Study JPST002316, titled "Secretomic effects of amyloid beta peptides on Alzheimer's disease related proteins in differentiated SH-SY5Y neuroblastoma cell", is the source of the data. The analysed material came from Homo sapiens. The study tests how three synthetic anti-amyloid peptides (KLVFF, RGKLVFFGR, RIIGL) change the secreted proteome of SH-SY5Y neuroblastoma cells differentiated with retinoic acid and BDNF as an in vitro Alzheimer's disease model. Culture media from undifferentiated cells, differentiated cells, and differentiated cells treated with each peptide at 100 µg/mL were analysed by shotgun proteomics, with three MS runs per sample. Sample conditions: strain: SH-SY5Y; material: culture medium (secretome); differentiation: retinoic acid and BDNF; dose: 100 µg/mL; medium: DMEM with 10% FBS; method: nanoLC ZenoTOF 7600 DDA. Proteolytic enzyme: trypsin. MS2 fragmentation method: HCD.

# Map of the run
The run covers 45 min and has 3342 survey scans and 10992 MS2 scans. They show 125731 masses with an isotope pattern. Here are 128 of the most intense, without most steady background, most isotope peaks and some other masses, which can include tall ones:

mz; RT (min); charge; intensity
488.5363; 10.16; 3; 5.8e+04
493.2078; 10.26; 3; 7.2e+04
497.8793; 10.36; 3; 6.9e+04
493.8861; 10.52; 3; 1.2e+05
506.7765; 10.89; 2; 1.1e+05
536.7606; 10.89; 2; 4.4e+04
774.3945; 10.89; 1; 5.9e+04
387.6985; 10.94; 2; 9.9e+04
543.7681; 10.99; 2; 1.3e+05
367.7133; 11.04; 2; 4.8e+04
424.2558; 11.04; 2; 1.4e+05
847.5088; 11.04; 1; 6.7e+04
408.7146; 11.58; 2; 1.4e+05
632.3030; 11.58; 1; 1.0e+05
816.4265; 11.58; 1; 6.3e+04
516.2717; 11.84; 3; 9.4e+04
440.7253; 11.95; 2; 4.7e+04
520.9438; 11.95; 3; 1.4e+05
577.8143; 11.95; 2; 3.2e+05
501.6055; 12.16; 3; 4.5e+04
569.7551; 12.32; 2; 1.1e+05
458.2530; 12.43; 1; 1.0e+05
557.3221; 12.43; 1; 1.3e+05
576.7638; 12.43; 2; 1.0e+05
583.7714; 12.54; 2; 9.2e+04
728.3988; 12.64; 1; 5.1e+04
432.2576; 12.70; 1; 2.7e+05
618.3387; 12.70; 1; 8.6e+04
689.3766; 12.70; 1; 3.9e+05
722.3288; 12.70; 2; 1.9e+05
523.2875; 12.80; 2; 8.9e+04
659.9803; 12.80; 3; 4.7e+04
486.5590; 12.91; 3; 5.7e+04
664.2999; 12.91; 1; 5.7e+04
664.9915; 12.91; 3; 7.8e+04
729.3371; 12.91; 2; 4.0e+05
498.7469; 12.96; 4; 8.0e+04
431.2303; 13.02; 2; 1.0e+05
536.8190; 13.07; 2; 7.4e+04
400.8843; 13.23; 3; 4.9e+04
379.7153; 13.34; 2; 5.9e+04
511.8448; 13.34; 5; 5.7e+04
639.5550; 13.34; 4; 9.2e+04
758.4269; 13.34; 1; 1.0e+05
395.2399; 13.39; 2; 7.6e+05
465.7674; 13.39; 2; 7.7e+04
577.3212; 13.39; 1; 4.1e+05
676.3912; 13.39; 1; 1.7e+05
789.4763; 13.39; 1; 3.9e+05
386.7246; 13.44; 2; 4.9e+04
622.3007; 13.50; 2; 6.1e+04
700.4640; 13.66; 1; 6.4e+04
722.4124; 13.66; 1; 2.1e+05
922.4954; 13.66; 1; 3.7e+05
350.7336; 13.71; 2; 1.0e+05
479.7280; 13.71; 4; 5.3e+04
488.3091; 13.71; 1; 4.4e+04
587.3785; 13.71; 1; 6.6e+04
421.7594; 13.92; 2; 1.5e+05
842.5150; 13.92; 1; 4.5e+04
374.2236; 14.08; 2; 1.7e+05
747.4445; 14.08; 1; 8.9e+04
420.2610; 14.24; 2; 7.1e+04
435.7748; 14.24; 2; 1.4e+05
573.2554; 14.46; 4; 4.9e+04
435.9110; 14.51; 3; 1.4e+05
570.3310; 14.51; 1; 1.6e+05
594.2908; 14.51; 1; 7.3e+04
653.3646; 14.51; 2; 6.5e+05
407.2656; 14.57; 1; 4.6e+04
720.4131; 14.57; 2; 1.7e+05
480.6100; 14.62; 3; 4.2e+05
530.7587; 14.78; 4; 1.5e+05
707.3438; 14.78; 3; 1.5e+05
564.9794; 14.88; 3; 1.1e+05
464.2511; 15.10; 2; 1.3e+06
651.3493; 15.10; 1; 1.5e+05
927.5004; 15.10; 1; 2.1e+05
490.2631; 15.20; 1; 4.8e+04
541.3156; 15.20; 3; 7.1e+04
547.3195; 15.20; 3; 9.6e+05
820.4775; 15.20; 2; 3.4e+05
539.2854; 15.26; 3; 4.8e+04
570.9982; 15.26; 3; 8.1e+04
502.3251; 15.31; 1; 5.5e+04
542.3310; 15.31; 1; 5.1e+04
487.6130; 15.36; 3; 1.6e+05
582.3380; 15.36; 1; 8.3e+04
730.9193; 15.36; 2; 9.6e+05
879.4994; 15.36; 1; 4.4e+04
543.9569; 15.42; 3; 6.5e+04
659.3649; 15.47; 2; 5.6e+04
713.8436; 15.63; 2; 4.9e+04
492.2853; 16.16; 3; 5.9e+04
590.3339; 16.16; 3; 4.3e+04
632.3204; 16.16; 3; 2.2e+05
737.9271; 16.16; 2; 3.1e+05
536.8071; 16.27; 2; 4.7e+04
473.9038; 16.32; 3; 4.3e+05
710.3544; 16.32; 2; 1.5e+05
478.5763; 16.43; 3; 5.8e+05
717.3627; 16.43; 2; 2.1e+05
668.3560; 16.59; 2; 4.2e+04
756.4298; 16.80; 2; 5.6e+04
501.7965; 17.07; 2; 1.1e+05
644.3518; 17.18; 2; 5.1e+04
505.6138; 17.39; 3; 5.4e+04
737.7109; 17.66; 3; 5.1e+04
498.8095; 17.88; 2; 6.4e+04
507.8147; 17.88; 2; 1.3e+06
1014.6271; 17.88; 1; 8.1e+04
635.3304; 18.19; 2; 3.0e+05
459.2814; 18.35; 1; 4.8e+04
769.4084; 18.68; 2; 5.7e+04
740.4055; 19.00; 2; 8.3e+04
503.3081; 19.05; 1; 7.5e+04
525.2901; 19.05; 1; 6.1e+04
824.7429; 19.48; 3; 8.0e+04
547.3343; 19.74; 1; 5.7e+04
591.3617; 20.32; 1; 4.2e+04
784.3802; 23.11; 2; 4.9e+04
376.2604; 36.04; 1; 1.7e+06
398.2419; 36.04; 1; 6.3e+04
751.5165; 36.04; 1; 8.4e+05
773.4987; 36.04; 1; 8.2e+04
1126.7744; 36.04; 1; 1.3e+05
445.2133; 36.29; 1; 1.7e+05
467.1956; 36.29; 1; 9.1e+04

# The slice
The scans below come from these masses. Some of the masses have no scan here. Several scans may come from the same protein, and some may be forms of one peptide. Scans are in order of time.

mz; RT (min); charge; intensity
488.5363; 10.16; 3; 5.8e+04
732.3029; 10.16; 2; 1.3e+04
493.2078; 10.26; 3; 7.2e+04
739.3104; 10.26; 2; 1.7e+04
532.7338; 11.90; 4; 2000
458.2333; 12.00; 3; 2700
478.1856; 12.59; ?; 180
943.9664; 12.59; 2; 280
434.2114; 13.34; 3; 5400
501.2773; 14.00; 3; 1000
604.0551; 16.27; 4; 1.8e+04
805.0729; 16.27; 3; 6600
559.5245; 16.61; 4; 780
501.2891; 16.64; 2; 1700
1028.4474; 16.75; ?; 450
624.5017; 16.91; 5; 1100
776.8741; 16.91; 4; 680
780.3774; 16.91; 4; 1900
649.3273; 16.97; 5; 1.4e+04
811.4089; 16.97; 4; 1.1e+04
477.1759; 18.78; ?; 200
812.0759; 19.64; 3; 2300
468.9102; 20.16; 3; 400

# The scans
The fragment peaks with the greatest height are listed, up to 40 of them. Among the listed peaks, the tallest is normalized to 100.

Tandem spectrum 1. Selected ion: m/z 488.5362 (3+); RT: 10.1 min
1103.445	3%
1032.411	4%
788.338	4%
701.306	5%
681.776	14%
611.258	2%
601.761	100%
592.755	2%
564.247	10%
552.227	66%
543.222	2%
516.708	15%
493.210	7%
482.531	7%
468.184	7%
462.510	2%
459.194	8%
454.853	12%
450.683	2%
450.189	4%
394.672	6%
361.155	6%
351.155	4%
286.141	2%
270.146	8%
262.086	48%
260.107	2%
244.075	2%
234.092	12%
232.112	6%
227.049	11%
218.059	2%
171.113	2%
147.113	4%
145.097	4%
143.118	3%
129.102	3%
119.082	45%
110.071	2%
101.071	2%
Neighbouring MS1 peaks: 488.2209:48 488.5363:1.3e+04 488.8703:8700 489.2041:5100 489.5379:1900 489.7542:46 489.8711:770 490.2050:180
Proposed peptides: {"TC(+57.02)VADESHAGC(+57.02)EK": "confident"}
Peak assignments: 147.113 (y1 +K) | 493.210 (y4 +GC(+57.02)E) | 564.247 (y5 +A) | 701.306 (y6 +H) | 351.155 (y6++) | 788.338 (y7 +S) | 394.672 (y7++) | 459.194 (y8++ +E) | 1032.411 (y9 +D) | 516.708 (y9++) | 1103.445 (y10 +A) | 552.227 (y10++) | 601.761 (y11++ +V) | 681.776 (y12++ +C(+57.02)) | 454.853 (y12+++) | 262.086 (b2 +TC(+57.02)) | 361.155 (b3 +V) | 450.683 (b8++) | 129.102 (y1-H2O) | 450.189 (y8-H2O++) | 543.222 (y10-H2O++) | 592.755 (y11-H2O++) | 244.075 (b2-H2O) | 234.092 (a2) | 482.531 (p-H2O+++) | 143.118 (int VA-CO) | 171.113 (int VA) | 218.059 (int GC(+57.02)) | 232.112 (int C(+57.02)V-CO) | 260.107 (int C(+57.02)V) | 286.141 (int VAD) | 110.071 (Imm-H)

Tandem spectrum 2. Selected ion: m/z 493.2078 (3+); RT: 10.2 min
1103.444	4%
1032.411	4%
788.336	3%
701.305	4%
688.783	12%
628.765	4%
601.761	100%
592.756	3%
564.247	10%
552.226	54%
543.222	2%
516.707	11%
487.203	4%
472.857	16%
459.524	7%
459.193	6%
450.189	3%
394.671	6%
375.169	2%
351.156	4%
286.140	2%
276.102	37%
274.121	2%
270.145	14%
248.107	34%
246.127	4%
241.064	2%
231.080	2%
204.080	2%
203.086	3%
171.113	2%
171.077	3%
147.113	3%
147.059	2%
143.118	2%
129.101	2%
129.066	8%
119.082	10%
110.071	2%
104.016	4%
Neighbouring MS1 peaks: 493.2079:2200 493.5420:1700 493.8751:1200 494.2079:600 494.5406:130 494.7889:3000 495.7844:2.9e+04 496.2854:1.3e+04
Against scan 1, this peptide measures about 14.01 Da heavier. The peaks in common include scan 1's y7, y7++, y8++, y9, y9++, y10, y10++ and y11++. Moved by the same mass, divided by the ion's charge: that scan's b2 to 276.102, b3 to 375.169, y12++ to 688.783, y12+++ to 459.524.
Proposed peptides: {"TC(+71.04)VADESHAGC(+57.02)EK": "fairly confident"}
Peak assignments: 147.113 (y1 +K) | 564.247 (y5) | 701.305 (y6 +H) | 351.156 (y6++) | 788.336 (y7 +S) | 394.671 (y7++) | 459.193 (y8++ +E) | 1032.411 (y9 +D) | 516.707 (y9++) | 1103.444 (y10 +A) | 552.226 (y10++) | 601.761 (y11++ +V) | 688.783 (y12++ +C(+71.04)) | 459.524 (y12+++) | 276.102 (b2 +TC(+71.04)) | 375.169 (b3 +V) | 129.101 (y1-H2O) | 450.189 (y8-H2O++) | 592.756 (y11-H2O++) | 543.222 (b5-H2O) | 248.107 (a2) | 487.203 (p-H2O+++) | 129.066 (int AG) | 143.118 (int VA-CO) | 171.113 (int VA) | 246.127 (int C(+71.04)V-CO) | 274.121 (int C(+71.04)V) | 286.140 (int VAD) | 110.071 (Imm-H)

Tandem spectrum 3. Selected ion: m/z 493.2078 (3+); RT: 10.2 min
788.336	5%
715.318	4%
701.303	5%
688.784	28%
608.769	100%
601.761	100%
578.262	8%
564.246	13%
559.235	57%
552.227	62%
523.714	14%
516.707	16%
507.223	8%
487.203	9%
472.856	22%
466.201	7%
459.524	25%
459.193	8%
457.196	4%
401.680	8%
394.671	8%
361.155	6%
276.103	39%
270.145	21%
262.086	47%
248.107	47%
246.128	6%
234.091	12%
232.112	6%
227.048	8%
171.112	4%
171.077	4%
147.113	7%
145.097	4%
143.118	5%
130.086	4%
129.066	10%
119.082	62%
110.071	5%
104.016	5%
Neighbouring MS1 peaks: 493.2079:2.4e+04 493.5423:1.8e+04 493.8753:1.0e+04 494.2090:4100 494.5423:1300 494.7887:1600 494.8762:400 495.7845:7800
Proposed peptides: {"TC(+57.02)VADE(+14.02)SHAGC(+57.02)EK": "tentative", "TC(+57.02)VAD(+14.02)ESHAGC(+57.02)EK": "doubtful"}
Peak assignments (top candidate): 147.113 (y1 +K) | 564.246 (y5) | 701.303 (y6 +H) | 788.336 (y7 +S) | 394.671 (y7++) | 466.201 (y8++ +E(+14.02)) | 523.714 (y9++ +D) | 559.235 (y10++ +A) | 608.769 (y11++ +V) | 688.784 (y12++ +C(+57.02)) | 459.524 (y12+++) | 262.086 (b2 +TC(+57.02)) | 361.155 (b3 +V) | 130.086 (y1-NH3) | 457.196 (y8-H2O++) | 234.091 (a2) | 487.203 (p-H2O+++) | 129.066 (int AG) | 143.118 (int VA-CO) | 171.112 (int VA) | 110.071 (Imm-H)

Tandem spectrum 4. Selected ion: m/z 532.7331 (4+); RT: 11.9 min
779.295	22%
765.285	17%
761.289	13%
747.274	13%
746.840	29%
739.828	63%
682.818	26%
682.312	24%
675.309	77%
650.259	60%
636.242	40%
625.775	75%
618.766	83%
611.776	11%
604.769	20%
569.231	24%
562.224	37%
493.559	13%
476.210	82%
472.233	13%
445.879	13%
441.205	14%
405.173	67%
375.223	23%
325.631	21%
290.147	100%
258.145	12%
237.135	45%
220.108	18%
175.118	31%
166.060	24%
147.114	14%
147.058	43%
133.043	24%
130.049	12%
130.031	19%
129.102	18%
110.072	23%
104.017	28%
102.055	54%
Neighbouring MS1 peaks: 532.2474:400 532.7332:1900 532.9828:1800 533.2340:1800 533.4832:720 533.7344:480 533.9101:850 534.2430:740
Proposed peptides: unknown

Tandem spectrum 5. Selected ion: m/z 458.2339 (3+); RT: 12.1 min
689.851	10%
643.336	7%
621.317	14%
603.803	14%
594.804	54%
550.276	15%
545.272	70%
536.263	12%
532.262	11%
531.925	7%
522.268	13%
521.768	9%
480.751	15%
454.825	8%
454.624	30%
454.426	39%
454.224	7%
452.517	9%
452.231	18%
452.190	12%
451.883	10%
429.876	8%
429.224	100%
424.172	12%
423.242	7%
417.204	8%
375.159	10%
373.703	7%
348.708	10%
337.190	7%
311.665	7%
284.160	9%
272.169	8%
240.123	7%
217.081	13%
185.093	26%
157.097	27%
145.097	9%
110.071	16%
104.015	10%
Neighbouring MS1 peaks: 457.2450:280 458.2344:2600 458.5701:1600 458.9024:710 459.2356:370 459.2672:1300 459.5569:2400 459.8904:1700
Proposed peptides: {"SPVEDVC(+71.04)TAKPR": "leaning"}
Peak assignments: 272.169 (y2 +PR) | 373.703 (y6++) | 423.242 (y7++ +V) | 480.751 (y8++ +D) | 545.272 (y9++ +E) | 594.804 (y10++ +V) | 643.336 (y11++ +P) | 429.224 (y11+++) | 185.093 (b2 +SP) | 284.160 (b3 +V) | 536.263 (y9-H2O++) | 157.097 (a2) | 452.231 (p-H2O+++)

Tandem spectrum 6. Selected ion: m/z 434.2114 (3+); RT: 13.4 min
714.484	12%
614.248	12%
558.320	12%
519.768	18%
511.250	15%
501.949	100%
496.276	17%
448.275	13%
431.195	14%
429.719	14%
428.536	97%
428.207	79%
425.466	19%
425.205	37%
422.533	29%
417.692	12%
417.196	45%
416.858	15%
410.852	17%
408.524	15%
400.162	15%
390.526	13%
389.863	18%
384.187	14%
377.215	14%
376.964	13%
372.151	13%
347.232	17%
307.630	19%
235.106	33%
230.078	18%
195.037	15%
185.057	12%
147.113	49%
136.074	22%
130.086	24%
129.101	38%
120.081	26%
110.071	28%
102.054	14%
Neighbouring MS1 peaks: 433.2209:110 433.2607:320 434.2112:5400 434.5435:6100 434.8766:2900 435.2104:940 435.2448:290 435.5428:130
Proposed peptides: {"DFHVDE(-18.01)QTTVK": "leaning", "DFHVDEQT(-18.01)TVK": "doubtful"}
Peak assignments (top candidate): 147.113 (y1 +K) | 347.232 (y3 +TV) | 448.275 (y4 +T) | 519.768 (y9++) | 400.162 (b3 +DFH) | 614.248 (b5 +VD) | 307.630 (b5++) | 129.101 (y1-H2O) | 130.086 (y1-NH3) | 558.320 (y5-H2O) | 511.250 (y9-NH3++) | 235.106 (a2) | 428.207 (p-H2O+++) | 428.536 (p-NH3+++) | 110.071 (Imm-H) | 120.081 (Imm-F)

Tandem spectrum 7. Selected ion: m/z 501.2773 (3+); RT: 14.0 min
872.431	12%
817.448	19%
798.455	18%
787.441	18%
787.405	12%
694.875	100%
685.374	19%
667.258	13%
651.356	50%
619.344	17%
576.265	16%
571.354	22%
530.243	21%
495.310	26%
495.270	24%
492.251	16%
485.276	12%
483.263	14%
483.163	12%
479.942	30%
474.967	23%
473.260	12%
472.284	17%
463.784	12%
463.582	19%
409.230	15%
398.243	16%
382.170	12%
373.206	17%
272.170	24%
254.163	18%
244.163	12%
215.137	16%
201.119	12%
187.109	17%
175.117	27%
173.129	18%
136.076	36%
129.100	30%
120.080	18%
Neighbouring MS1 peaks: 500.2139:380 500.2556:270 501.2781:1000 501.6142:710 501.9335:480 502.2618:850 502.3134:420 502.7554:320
Proposed peptides: {"ISM(+15.99)LDKIYIHPR": "confident"}
Peak assignments: 175.117 (y1 +R) | 272.170 (y2 +P) | 409.230 (y3 +H) | 685.374 (y5 +YI) | 798.455 (y6 +I) | 463.784 (y7++ +K) | 651.356 (y10++ +M(+15.99)LD) | 694.875 (y11++ +S) | 463.582 (y11+++) | 576.265 (b5) | 817.448 (b7 +KI) | 173.129 (a2) | 479.942 (p-CH4SO+++) | 495.270 (p-H2O+++) | 136.076 (Imm-Y)

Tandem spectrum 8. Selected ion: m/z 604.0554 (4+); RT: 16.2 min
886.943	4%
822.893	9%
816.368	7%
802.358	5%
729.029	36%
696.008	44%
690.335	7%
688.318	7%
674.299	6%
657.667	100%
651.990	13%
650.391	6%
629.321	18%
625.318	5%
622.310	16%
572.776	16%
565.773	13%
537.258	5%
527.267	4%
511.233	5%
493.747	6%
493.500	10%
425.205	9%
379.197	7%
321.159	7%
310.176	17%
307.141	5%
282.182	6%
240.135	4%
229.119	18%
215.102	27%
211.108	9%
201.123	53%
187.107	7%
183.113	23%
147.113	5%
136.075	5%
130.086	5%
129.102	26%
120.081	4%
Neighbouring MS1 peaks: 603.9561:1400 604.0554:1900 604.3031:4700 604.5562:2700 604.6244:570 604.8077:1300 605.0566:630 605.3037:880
Proposed peptides: {"EVVDPTKC(+57.02)NLLAEKQYGFC(+71.04)K": "fairly confident"}
Peak assignments: 147.113 (y1 +K) | 321.159 (y2 +C(+71.04)) | 688.318 (y5 +YGF) | 816.368 (y6 +Q) | 537.258 (y8++ +EK) | 572.776 (y9++ +A) | 629.321 (y10++ +L) | 822.893 (y13++ +C(+57.02)NL) | 886.943 (y14++ +K) | 625.318 (y15+++ +T) | 657.667 (y16+++ +P) | 696.008 (y17+++ +D) | 729.029 (y18+++ +V) | 229.119 (b2 +EV) | 129.102 (y1-H2O) | 130.086 (y1-NH3) | 211.108 (b2-H2O) | 310.176 (b3-H2O) | 425.205 (b4-H2O) | 201.123 (a2) | 187.107 (int VD-CO) | 215.102 (int VD) | 120.081 (Imm-F) | 136.075 (Imm-Y)

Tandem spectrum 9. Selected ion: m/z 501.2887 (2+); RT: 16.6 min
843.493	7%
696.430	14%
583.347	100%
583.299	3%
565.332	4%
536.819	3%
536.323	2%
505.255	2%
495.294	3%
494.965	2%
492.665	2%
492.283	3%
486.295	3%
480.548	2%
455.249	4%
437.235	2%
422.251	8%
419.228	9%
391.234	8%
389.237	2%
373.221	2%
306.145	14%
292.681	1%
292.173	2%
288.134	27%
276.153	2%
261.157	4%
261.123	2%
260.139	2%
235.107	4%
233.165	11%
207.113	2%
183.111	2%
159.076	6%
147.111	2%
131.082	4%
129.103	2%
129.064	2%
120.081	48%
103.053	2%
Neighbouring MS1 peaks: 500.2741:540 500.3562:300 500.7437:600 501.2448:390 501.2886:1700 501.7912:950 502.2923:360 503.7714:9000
Proposed peptides: {"ASFIPPLEK": "confident"}
Peak assignments: 147.111 (y1 +K) | 276.153 (y2 +E) | 389.237 (y3 +L) | 486.295 (y4 +P) | 583.347 (y5 +P) | 292.173 (y5++) | 696.430 (y6 +I) | 843.493 (y7 +F) | 422.251 (y7++) | 159.076 (b2 +AS) | 306.145 (b3 +F) | 419.228 (b4 +I) | 129.103 (y1-H2O) | 565.332 (y5-H2O) | 288.134 (b3-H2O) | 131.082 (a2) | 391.234 (a4) | 492.283 (p-H2O++) | 207.113 (int SF-CO) | 233.165 (int FI-CO) | 235.107 (int SF) | 261.157 (int FI) | 437.235 (int PPLE) | 120.081 (Imm-F)

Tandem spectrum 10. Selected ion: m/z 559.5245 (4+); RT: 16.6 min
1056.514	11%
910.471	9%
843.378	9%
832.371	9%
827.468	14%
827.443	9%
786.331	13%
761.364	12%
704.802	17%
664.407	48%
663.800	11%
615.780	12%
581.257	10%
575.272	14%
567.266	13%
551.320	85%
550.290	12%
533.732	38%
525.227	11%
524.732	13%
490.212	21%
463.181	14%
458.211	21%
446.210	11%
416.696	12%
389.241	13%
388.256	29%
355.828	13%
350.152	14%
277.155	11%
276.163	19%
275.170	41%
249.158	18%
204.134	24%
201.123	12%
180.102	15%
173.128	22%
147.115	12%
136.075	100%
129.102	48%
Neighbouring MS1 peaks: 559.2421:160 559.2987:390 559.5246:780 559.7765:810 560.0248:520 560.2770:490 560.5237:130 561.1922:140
Proposed peptides: {"IM(+15.99)KGEADAM(+15.99)SLDGGYLYIAGK": "confident"}
Peak assignments: 147.115 (y1 +K) | 204.134 (y2 +G) | 275.170 (y3 +A) | 388.256 (y4 +I) | 551.320 (y5 +Y) | 276.163 (y5++) | 664.407 (y6 +L) | 827.468 (y7 +Y) | 761.364 (b7) | 832.371 (b8 +A) | 416.696 (b8++) | 490.212 (b9++ +M(+15.99)) | 533.732 (b10++ +S) | 704.802 (b14++) | 786.331 (b15++ +Y) | 129.102 (y1-H2O) | 524.732 (b10-H2O++) | 525.227 (b10-NH3++) | 581.257 (b11-H2O++) | 173.128 (int SL-CO) | 201.123 (int SL) | 249.158 (int YL-CO) | 277.155 (int YL) | 136.075 (Imm-Y)

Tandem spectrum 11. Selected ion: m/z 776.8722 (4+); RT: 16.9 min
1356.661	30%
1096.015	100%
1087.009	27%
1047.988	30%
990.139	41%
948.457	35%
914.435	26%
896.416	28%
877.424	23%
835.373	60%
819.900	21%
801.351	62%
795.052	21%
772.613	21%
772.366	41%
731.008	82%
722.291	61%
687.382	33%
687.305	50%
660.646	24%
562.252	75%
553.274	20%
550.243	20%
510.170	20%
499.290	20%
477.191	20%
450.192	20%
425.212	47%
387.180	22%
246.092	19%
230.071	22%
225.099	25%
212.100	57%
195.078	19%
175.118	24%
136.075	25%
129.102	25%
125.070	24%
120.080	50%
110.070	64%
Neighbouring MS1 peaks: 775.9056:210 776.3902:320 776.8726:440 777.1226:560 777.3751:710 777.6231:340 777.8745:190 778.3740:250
Proposed peptides: {"HSTVFDNLPNPEDRKNYELLC(+57.02)GDNTR": "confident"}
Peak assignments: 175.118 (y1 +R) | 562.252 (y5) | 722.291 (y6 +C(+57.02)) | 835.373 (y7 +L) | 948.457 (y8 +L) | 819.900 (y13++) | 877.424 (y14++ +D) | 660.646 (y16+++ +PE) | 1096.015 (y18++ +PN) | 731.008 (y18+++) | 225.099 (b2 +HS) | 425.212 (b4 +TV) | 687.305 (b6 +FD) | 801.351 (b7 +N) | 914.435 (b8 +L) | 795.052 (b20+++) | 1087.009 (y18-H2O++) | 896.416 (b8-H2O) | 772.366 (p-H2O++++) | 772.613 (p-NH3++++) | 110.070 (Imm-H) | 120.080 (Imm-F) | 136.075 (Imm-Y)

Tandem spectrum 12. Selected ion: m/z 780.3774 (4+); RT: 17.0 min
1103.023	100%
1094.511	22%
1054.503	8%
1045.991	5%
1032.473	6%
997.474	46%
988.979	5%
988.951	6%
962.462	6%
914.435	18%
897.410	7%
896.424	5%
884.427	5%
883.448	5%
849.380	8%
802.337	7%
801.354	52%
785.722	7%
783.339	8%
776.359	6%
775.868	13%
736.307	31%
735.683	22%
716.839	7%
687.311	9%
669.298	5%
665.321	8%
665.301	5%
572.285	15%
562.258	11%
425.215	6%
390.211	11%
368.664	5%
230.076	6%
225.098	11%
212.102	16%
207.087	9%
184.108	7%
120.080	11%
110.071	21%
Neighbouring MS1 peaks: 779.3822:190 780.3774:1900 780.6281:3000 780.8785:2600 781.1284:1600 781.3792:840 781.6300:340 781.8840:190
Compared with scan 11, the neutral mass is about 14.02 Da heavier. Recurring here: scan 11's b2, b4, b6, b7, b8 and y5. Shifted by that mass, divided by the ion's charge: scan 11's y6 to 736.307, y7 to 849.380, y14++ to 884.427, y16+++ to 665.321, y18++ to 1103.023.
Proposed peptides: {"HSTVFDNLPNPEDRKNYELLC(+71.04)GDNTR": "fairly confident"}
Peak assignments: 390.211 (y3 +NTR) | 562.258 (y5 +GD) | 736.307 (y6 +C(+71.04)) | 849.380 (y7 +L) | 884.427 (y14++) | 997.474 (y16++ +PE) | 665.321 (y16+++) | 1054.503 (y17++ +N) | 1103.023 (y18++ +P) | 735.683 (y18+++) | 225.098 (b2 +HS) | 425.215 (b4 +TV) | 572.285 (b5 +F) | 687.311 (b6 +D) | 801.354 (b7 +N) | 914.435 (b8 +L) | 988.951 (y16-NH3++) | 1045.991 (y17-NH3++) | 1094.511 (y18-NH3++) | 207.087 (b2-H2O) | 669.298 (b6-H2O) | 783.339 (b7-H2O) | 896.424 (b8-H2O) | 897.410 (b8-NH3) | 775.868 (p-H2O++++) | 184.108 (int PN-CO) | 212.102 (int PN) | 230.076 (int DN) | 110.071 (Imm-H) | 120.080 (Imm-F)

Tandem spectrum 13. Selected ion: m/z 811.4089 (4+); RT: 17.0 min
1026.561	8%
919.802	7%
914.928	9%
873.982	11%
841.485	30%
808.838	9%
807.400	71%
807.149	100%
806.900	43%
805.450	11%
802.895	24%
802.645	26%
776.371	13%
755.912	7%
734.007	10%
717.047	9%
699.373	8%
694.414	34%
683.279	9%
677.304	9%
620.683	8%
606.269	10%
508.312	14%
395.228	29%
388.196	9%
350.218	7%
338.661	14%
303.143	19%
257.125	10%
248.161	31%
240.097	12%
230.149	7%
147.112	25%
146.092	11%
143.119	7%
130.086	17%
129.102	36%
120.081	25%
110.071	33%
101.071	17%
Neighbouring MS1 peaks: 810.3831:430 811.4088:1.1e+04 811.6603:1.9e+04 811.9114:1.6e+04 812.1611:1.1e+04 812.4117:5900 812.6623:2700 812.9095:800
Proposed peptides: {"QQTQHAVEGDC(+71.04)DIHVLKQDGQFSVLFTK": "leaning"}
Peak assignments: 147.112 (y1 +K) | 248.161 (y2 +T) | 395.228 (y3 +F) | 508.312 (y4 +L) | 694.414 (y6 +SV) | 841.485 (y7 +F) | 1026.561 (y9 +GQ) | 699.373 (y12++ +KQD) | 755.912 (y13++ +L) | 805.450 (y14++ +V) | 873.982 (y15++ +H) | 620.683 (y16+++ +I) | 717.047 (y18+++ +C(+71.04)D) | 919.802 (y24+++) | 257.125 (b2 +QQ) | 129.102 (y1-H2O) | 130.086 (y1-NH3) | 230.149 (y2-H2O) | 240.097 (b2-NH3) | 606.269 (b5-NH3) | 303.143 (b5-H2O++) | 677.304 (b6-NH3) | 338.661 (b6-H2O++) | 776.371 (b7-NH3) | 388.196 (b7-H2O++) | 683.279 (b12-H2O++) | 808.838 (b14-NH3++) | 914.928 (b16-NH3++) | 101.071 (a1) | 806.900 (p-H2O++++) | 807.149 (p-NH3++++) | 350.218 (int IHV) | 110.071 (Imm-H) | 120.081 (Imm-F) | 807.400 (p-NH3++++ isotope)

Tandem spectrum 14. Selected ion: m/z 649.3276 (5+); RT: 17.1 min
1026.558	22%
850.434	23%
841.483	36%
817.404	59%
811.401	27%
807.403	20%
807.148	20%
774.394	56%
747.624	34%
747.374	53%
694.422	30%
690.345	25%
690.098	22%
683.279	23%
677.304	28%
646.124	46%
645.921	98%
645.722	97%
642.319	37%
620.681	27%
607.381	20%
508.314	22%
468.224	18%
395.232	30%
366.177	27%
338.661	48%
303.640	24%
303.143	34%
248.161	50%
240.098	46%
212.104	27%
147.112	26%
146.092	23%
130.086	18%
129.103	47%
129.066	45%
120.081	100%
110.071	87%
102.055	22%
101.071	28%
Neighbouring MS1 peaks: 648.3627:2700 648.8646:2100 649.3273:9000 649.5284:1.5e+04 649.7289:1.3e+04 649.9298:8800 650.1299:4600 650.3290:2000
Proposed peptides: {"QQTQHAVEGDC(+71.04)DIHVLKQDGQFSVLFTK": "doubtful"}
Peak assignments: 147.112 (y1 +K) | 248.161 (y2 +T) | 395.232 (y3 +F) | 508.314 (y4 +L) | 607.381 (y5 +V) | 694.422 (y6 +S) | 841.483 (y7 +F) | 1026.558 (y9 +GQ) | 620.681 (y16+++) | 774.394 (y20+++) | 817.404 (y21+++ +E) | 850.434 (y22+++ +V) | 129.103 (y1-H2O) | 130.086 (y1-NH3) | 240.098 (b2-NH3) | 468.224 (b4-H2O) | 303.143 (b5-H2O++) | 303.640 (b5-NH3++) | 677.304 (b6-NH3) | 338.661 (b6-H2O++) | 683.279 (b12-H2O++) | 101.071 (a1) | 645.722 (p-H2O^5) | 645.921 (p-NH3^5) | 811.401 (p++++) | 366.177 (int DIH) | 102.055 (Imm-E) | 110.071 (Imm-H) | 120.081 (Imm-F) | 646.124 (p-NH3^5 isotope)

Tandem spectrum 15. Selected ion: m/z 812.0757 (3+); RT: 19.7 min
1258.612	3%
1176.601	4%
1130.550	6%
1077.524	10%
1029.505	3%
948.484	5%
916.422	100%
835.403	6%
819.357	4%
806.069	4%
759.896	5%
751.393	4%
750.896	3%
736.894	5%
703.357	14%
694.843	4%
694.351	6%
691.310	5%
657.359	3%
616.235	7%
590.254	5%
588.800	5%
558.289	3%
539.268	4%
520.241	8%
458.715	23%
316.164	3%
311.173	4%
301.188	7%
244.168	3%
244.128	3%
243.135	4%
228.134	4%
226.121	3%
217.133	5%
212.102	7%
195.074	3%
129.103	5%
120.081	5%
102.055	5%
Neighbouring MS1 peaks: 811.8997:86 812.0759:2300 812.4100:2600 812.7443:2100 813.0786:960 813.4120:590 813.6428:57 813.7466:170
Proposed peptides: {"KDEFPFALEVQTLPQTC(+71.04)DGPK": "leaning"}
Peak assignments: 244.168 (y2 +PK) | 301.188 (y3 +G) | 590.254 (y5 +C(+71.04)D) | 691.310 (y6 +T) | 819.357 (y7 +Q) | 916.422 (y8 +P) | 458.715 (y8++) | 1029.505 (y9 +L) | 1130.550 (y10 +T) | 1258.612 (y11 +Q) | 244.128 (b2 +KD) | 520.241 (b4 +EF) | 835.403 (b7 +PFA) | 948.484 (b8 +L) | 1077.524 (b9 +E) | 539.268 (b9++) | 1176.601 (b10 +V) | 588.800 (b10++) | 703.357 (b12++ +QT) | 759.896 (b13++ +L) | 129.103 (y1-H2O) | 226.121 (b2-H2O) | 694.351 (b12-H2O++) | 694.843 (b12-NH3++) | 750.896 (b13-H2O++) | 751.393 (b13-NH3++) | 806.069 (p-H2O+++) | 228.134 (int VQ) | 243.135 (int LE) | 316.164 (int PFA) | 558.289 (int PFALE) | 657.359 (int PFALEV) | 102.055 (Imm-E) | 120.081 (Imm-F)

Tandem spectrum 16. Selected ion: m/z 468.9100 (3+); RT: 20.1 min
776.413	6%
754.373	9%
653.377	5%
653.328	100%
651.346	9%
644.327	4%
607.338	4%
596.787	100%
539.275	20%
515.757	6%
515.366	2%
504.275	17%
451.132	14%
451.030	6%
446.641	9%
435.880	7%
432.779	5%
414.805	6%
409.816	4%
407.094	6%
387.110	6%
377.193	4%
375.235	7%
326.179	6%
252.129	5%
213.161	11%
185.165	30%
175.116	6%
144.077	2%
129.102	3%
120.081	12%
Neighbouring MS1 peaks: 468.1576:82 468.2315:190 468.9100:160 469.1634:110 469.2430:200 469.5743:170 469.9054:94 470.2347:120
Proposed peptides: {"VLDQYIFELSR plus a sodium ion in place of a proton (+21.982 Da), site not determined": "fairly confident"}
Peak assignments: 175.116 (y1 +R) | 375.235 (y3 +LS) | 504.275 (y4 +E) | 651.346 (y5 +F) | 326.179 (y5++) | 596.787 (y9++) | 653.328 (y10++ +L) | 213.161 (b2 +VL) | 754.373 (b6) | 644.327 (y10-H2O++) | 185.165 (a2) | 120.081 (Imm-F)

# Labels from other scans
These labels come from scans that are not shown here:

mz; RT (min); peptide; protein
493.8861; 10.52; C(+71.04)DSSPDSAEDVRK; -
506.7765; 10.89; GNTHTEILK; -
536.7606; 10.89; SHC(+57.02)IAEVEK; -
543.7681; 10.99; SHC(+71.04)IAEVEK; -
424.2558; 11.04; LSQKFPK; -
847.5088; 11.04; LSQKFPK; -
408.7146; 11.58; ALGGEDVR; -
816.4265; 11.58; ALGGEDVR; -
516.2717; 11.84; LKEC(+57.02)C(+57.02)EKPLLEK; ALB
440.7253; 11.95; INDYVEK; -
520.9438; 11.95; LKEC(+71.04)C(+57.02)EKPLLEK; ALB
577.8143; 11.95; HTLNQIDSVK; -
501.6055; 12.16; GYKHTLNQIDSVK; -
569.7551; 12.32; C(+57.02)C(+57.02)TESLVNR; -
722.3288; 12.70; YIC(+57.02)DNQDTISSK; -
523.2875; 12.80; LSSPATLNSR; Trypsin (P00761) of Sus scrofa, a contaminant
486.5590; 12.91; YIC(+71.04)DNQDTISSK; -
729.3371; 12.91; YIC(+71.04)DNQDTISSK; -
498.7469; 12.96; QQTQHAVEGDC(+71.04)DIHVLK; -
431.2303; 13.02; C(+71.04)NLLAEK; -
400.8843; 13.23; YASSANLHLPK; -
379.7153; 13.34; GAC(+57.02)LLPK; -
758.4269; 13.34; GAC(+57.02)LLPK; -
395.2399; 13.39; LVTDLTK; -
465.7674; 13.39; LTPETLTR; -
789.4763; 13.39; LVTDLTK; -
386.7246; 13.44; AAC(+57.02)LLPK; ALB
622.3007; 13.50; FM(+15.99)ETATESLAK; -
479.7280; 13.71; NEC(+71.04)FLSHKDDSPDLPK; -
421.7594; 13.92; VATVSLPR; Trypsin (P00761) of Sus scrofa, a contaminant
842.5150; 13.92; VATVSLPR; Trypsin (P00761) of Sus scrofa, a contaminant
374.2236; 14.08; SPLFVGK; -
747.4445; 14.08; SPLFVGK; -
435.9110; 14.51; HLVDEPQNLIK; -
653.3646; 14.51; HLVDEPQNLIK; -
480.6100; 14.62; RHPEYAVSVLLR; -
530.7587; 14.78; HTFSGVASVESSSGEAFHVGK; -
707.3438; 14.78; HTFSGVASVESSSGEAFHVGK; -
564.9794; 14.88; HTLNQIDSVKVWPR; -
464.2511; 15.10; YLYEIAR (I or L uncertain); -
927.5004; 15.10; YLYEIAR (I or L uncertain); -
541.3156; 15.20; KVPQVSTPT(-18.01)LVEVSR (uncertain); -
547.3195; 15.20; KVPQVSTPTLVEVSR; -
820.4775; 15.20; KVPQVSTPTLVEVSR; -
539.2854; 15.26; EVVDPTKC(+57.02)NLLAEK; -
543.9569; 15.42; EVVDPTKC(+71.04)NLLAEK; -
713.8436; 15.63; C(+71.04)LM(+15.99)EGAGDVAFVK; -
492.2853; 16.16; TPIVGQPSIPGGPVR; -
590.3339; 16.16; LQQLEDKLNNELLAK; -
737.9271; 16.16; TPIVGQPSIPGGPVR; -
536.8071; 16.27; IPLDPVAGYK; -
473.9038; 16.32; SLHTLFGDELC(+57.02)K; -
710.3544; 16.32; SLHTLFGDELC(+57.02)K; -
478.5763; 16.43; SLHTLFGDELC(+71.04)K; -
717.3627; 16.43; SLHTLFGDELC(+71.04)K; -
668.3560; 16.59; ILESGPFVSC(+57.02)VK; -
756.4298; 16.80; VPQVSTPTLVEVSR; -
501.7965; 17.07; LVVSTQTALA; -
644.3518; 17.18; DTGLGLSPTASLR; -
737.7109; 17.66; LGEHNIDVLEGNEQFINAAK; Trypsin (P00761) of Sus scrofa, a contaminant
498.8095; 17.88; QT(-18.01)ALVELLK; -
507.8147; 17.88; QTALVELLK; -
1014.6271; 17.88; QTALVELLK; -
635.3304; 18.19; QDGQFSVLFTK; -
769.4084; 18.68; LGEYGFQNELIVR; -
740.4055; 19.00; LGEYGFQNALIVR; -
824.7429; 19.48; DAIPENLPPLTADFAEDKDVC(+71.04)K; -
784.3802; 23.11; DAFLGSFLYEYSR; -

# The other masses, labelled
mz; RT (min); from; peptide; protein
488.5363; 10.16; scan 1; TC(+57.02)VADESHAGC(+57.02)EK; -
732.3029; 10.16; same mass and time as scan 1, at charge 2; TC(+57.02)VADESHAGC(+57.02)EK; -
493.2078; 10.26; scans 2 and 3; TC(+71.04)VADESHAGC(+57.02)EK; -
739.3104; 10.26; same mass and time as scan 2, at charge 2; TC(+71.04)VADESHAGC(+57.02)EK; -
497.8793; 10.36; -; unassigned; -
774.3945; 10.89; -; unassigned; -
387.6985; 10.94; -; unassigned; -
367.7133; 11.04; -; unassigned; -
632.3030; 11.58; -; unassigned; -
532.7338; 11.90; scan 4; unassigned; -
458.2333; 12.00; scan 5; SPVEDVC(+71.04)TAKPR (uncertain); -
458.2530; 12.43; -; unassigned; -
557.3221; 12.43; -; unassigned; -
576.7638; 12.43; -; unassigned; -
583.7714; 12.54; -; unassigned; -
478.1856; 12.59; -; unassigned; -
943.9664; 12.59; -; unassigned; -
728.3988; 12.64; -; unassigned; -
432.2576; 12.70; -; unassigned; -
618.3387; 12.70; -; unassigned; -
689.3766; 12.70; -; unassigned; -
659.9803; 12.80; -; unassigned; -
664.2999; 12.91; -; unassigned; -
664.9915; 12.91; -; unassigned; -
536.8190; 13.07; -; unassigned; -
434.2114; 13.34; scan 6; DFHVDE(-18.01)QTTVK (uncertain); -
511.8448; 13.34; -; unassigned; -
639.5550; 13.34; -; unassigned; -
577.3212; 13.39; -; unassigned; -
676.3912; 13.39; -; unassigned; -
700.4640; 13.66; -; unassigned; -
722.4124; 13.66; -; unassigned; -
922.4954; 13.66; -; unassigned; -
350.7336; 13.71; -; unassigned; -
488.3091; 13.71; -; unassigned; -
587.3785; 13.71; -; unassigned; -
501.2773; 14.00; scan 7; ISM(+15.99)LDKIYIHPR; -
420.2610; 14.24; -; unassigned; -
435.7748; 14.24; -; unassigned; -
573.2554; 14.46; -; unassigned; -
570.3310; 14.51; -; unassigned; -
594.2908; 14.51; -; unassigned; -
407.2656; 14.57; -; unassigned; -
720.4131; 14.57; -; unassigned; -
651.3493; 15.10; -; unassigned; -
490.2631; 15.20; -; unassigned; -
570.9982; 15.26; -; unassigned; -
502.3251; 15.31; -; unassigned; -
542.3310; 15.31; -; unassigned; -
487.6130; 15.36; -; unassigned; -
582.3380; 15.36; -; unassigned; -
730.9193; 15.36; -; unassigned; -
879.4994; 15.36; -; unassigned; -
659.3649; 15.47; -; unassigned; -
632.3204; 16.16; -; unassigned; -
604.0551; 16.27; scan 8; EVVDPTKC(+57.02)NLLAEKQYGFC(+71.04)K; -
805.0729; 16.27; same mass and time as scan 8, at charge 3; EVVDPTKC(+57.02)NLLAEKQYGFC(+71.04)K; -
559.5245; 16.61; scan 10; IM(+15.99)KGEADAM(+15.99)SLDGGYLYIAGK; -
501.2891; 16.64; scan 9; ASFIPPLEK; -
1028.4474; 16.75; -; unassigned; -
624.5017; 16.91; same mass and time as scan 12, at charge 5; HSTVFDNLPNPEDRKNYELLC(+71.04)GDNTR; -
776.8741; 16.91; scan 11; HSTVFDNLPNPEDRKNYELLC(+57.02)GDNTR; -
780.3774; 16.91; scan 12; HSTVFDNLPNPEDRKNYELLC(+71.04)GDNTR; -
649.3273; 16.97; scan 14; QQTQHAVEGDC(+71.04)DIHVLKQDGQFSVLFTK (only a guess); -
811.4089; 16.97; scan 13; QQTQHAVEGDC(+71.04)DIHVLKQDGQFSVLFTK (uncertain); -
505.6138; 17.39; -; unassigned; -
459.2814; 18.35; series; likely a PEG-type polymer or detergent, one of a series with steps of C2H4O; -
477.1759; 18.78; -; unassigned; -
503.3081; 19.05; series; likely a PEG-type polymer or detergent, one of a series with steps of C2H4O; -
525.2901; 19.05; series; likely a PEG-type polymer or detergent, one of a series with steps of C2H4O; -
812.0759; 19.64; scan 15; KDEFPFALEVQTLPQTC(+71.04)DGPK (uncertain); -
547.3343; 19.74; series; likely a PEG-type polymer or detergent, one of a series with steps of C2H4O; -
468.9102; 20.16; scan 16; VLDQYIFELSR + a sodium ion in place of a proton (+21.982 Da) (site open); -
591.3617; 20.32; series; likely a PEG-type polymer or detergent, one of a series with steps of C2H4O; -
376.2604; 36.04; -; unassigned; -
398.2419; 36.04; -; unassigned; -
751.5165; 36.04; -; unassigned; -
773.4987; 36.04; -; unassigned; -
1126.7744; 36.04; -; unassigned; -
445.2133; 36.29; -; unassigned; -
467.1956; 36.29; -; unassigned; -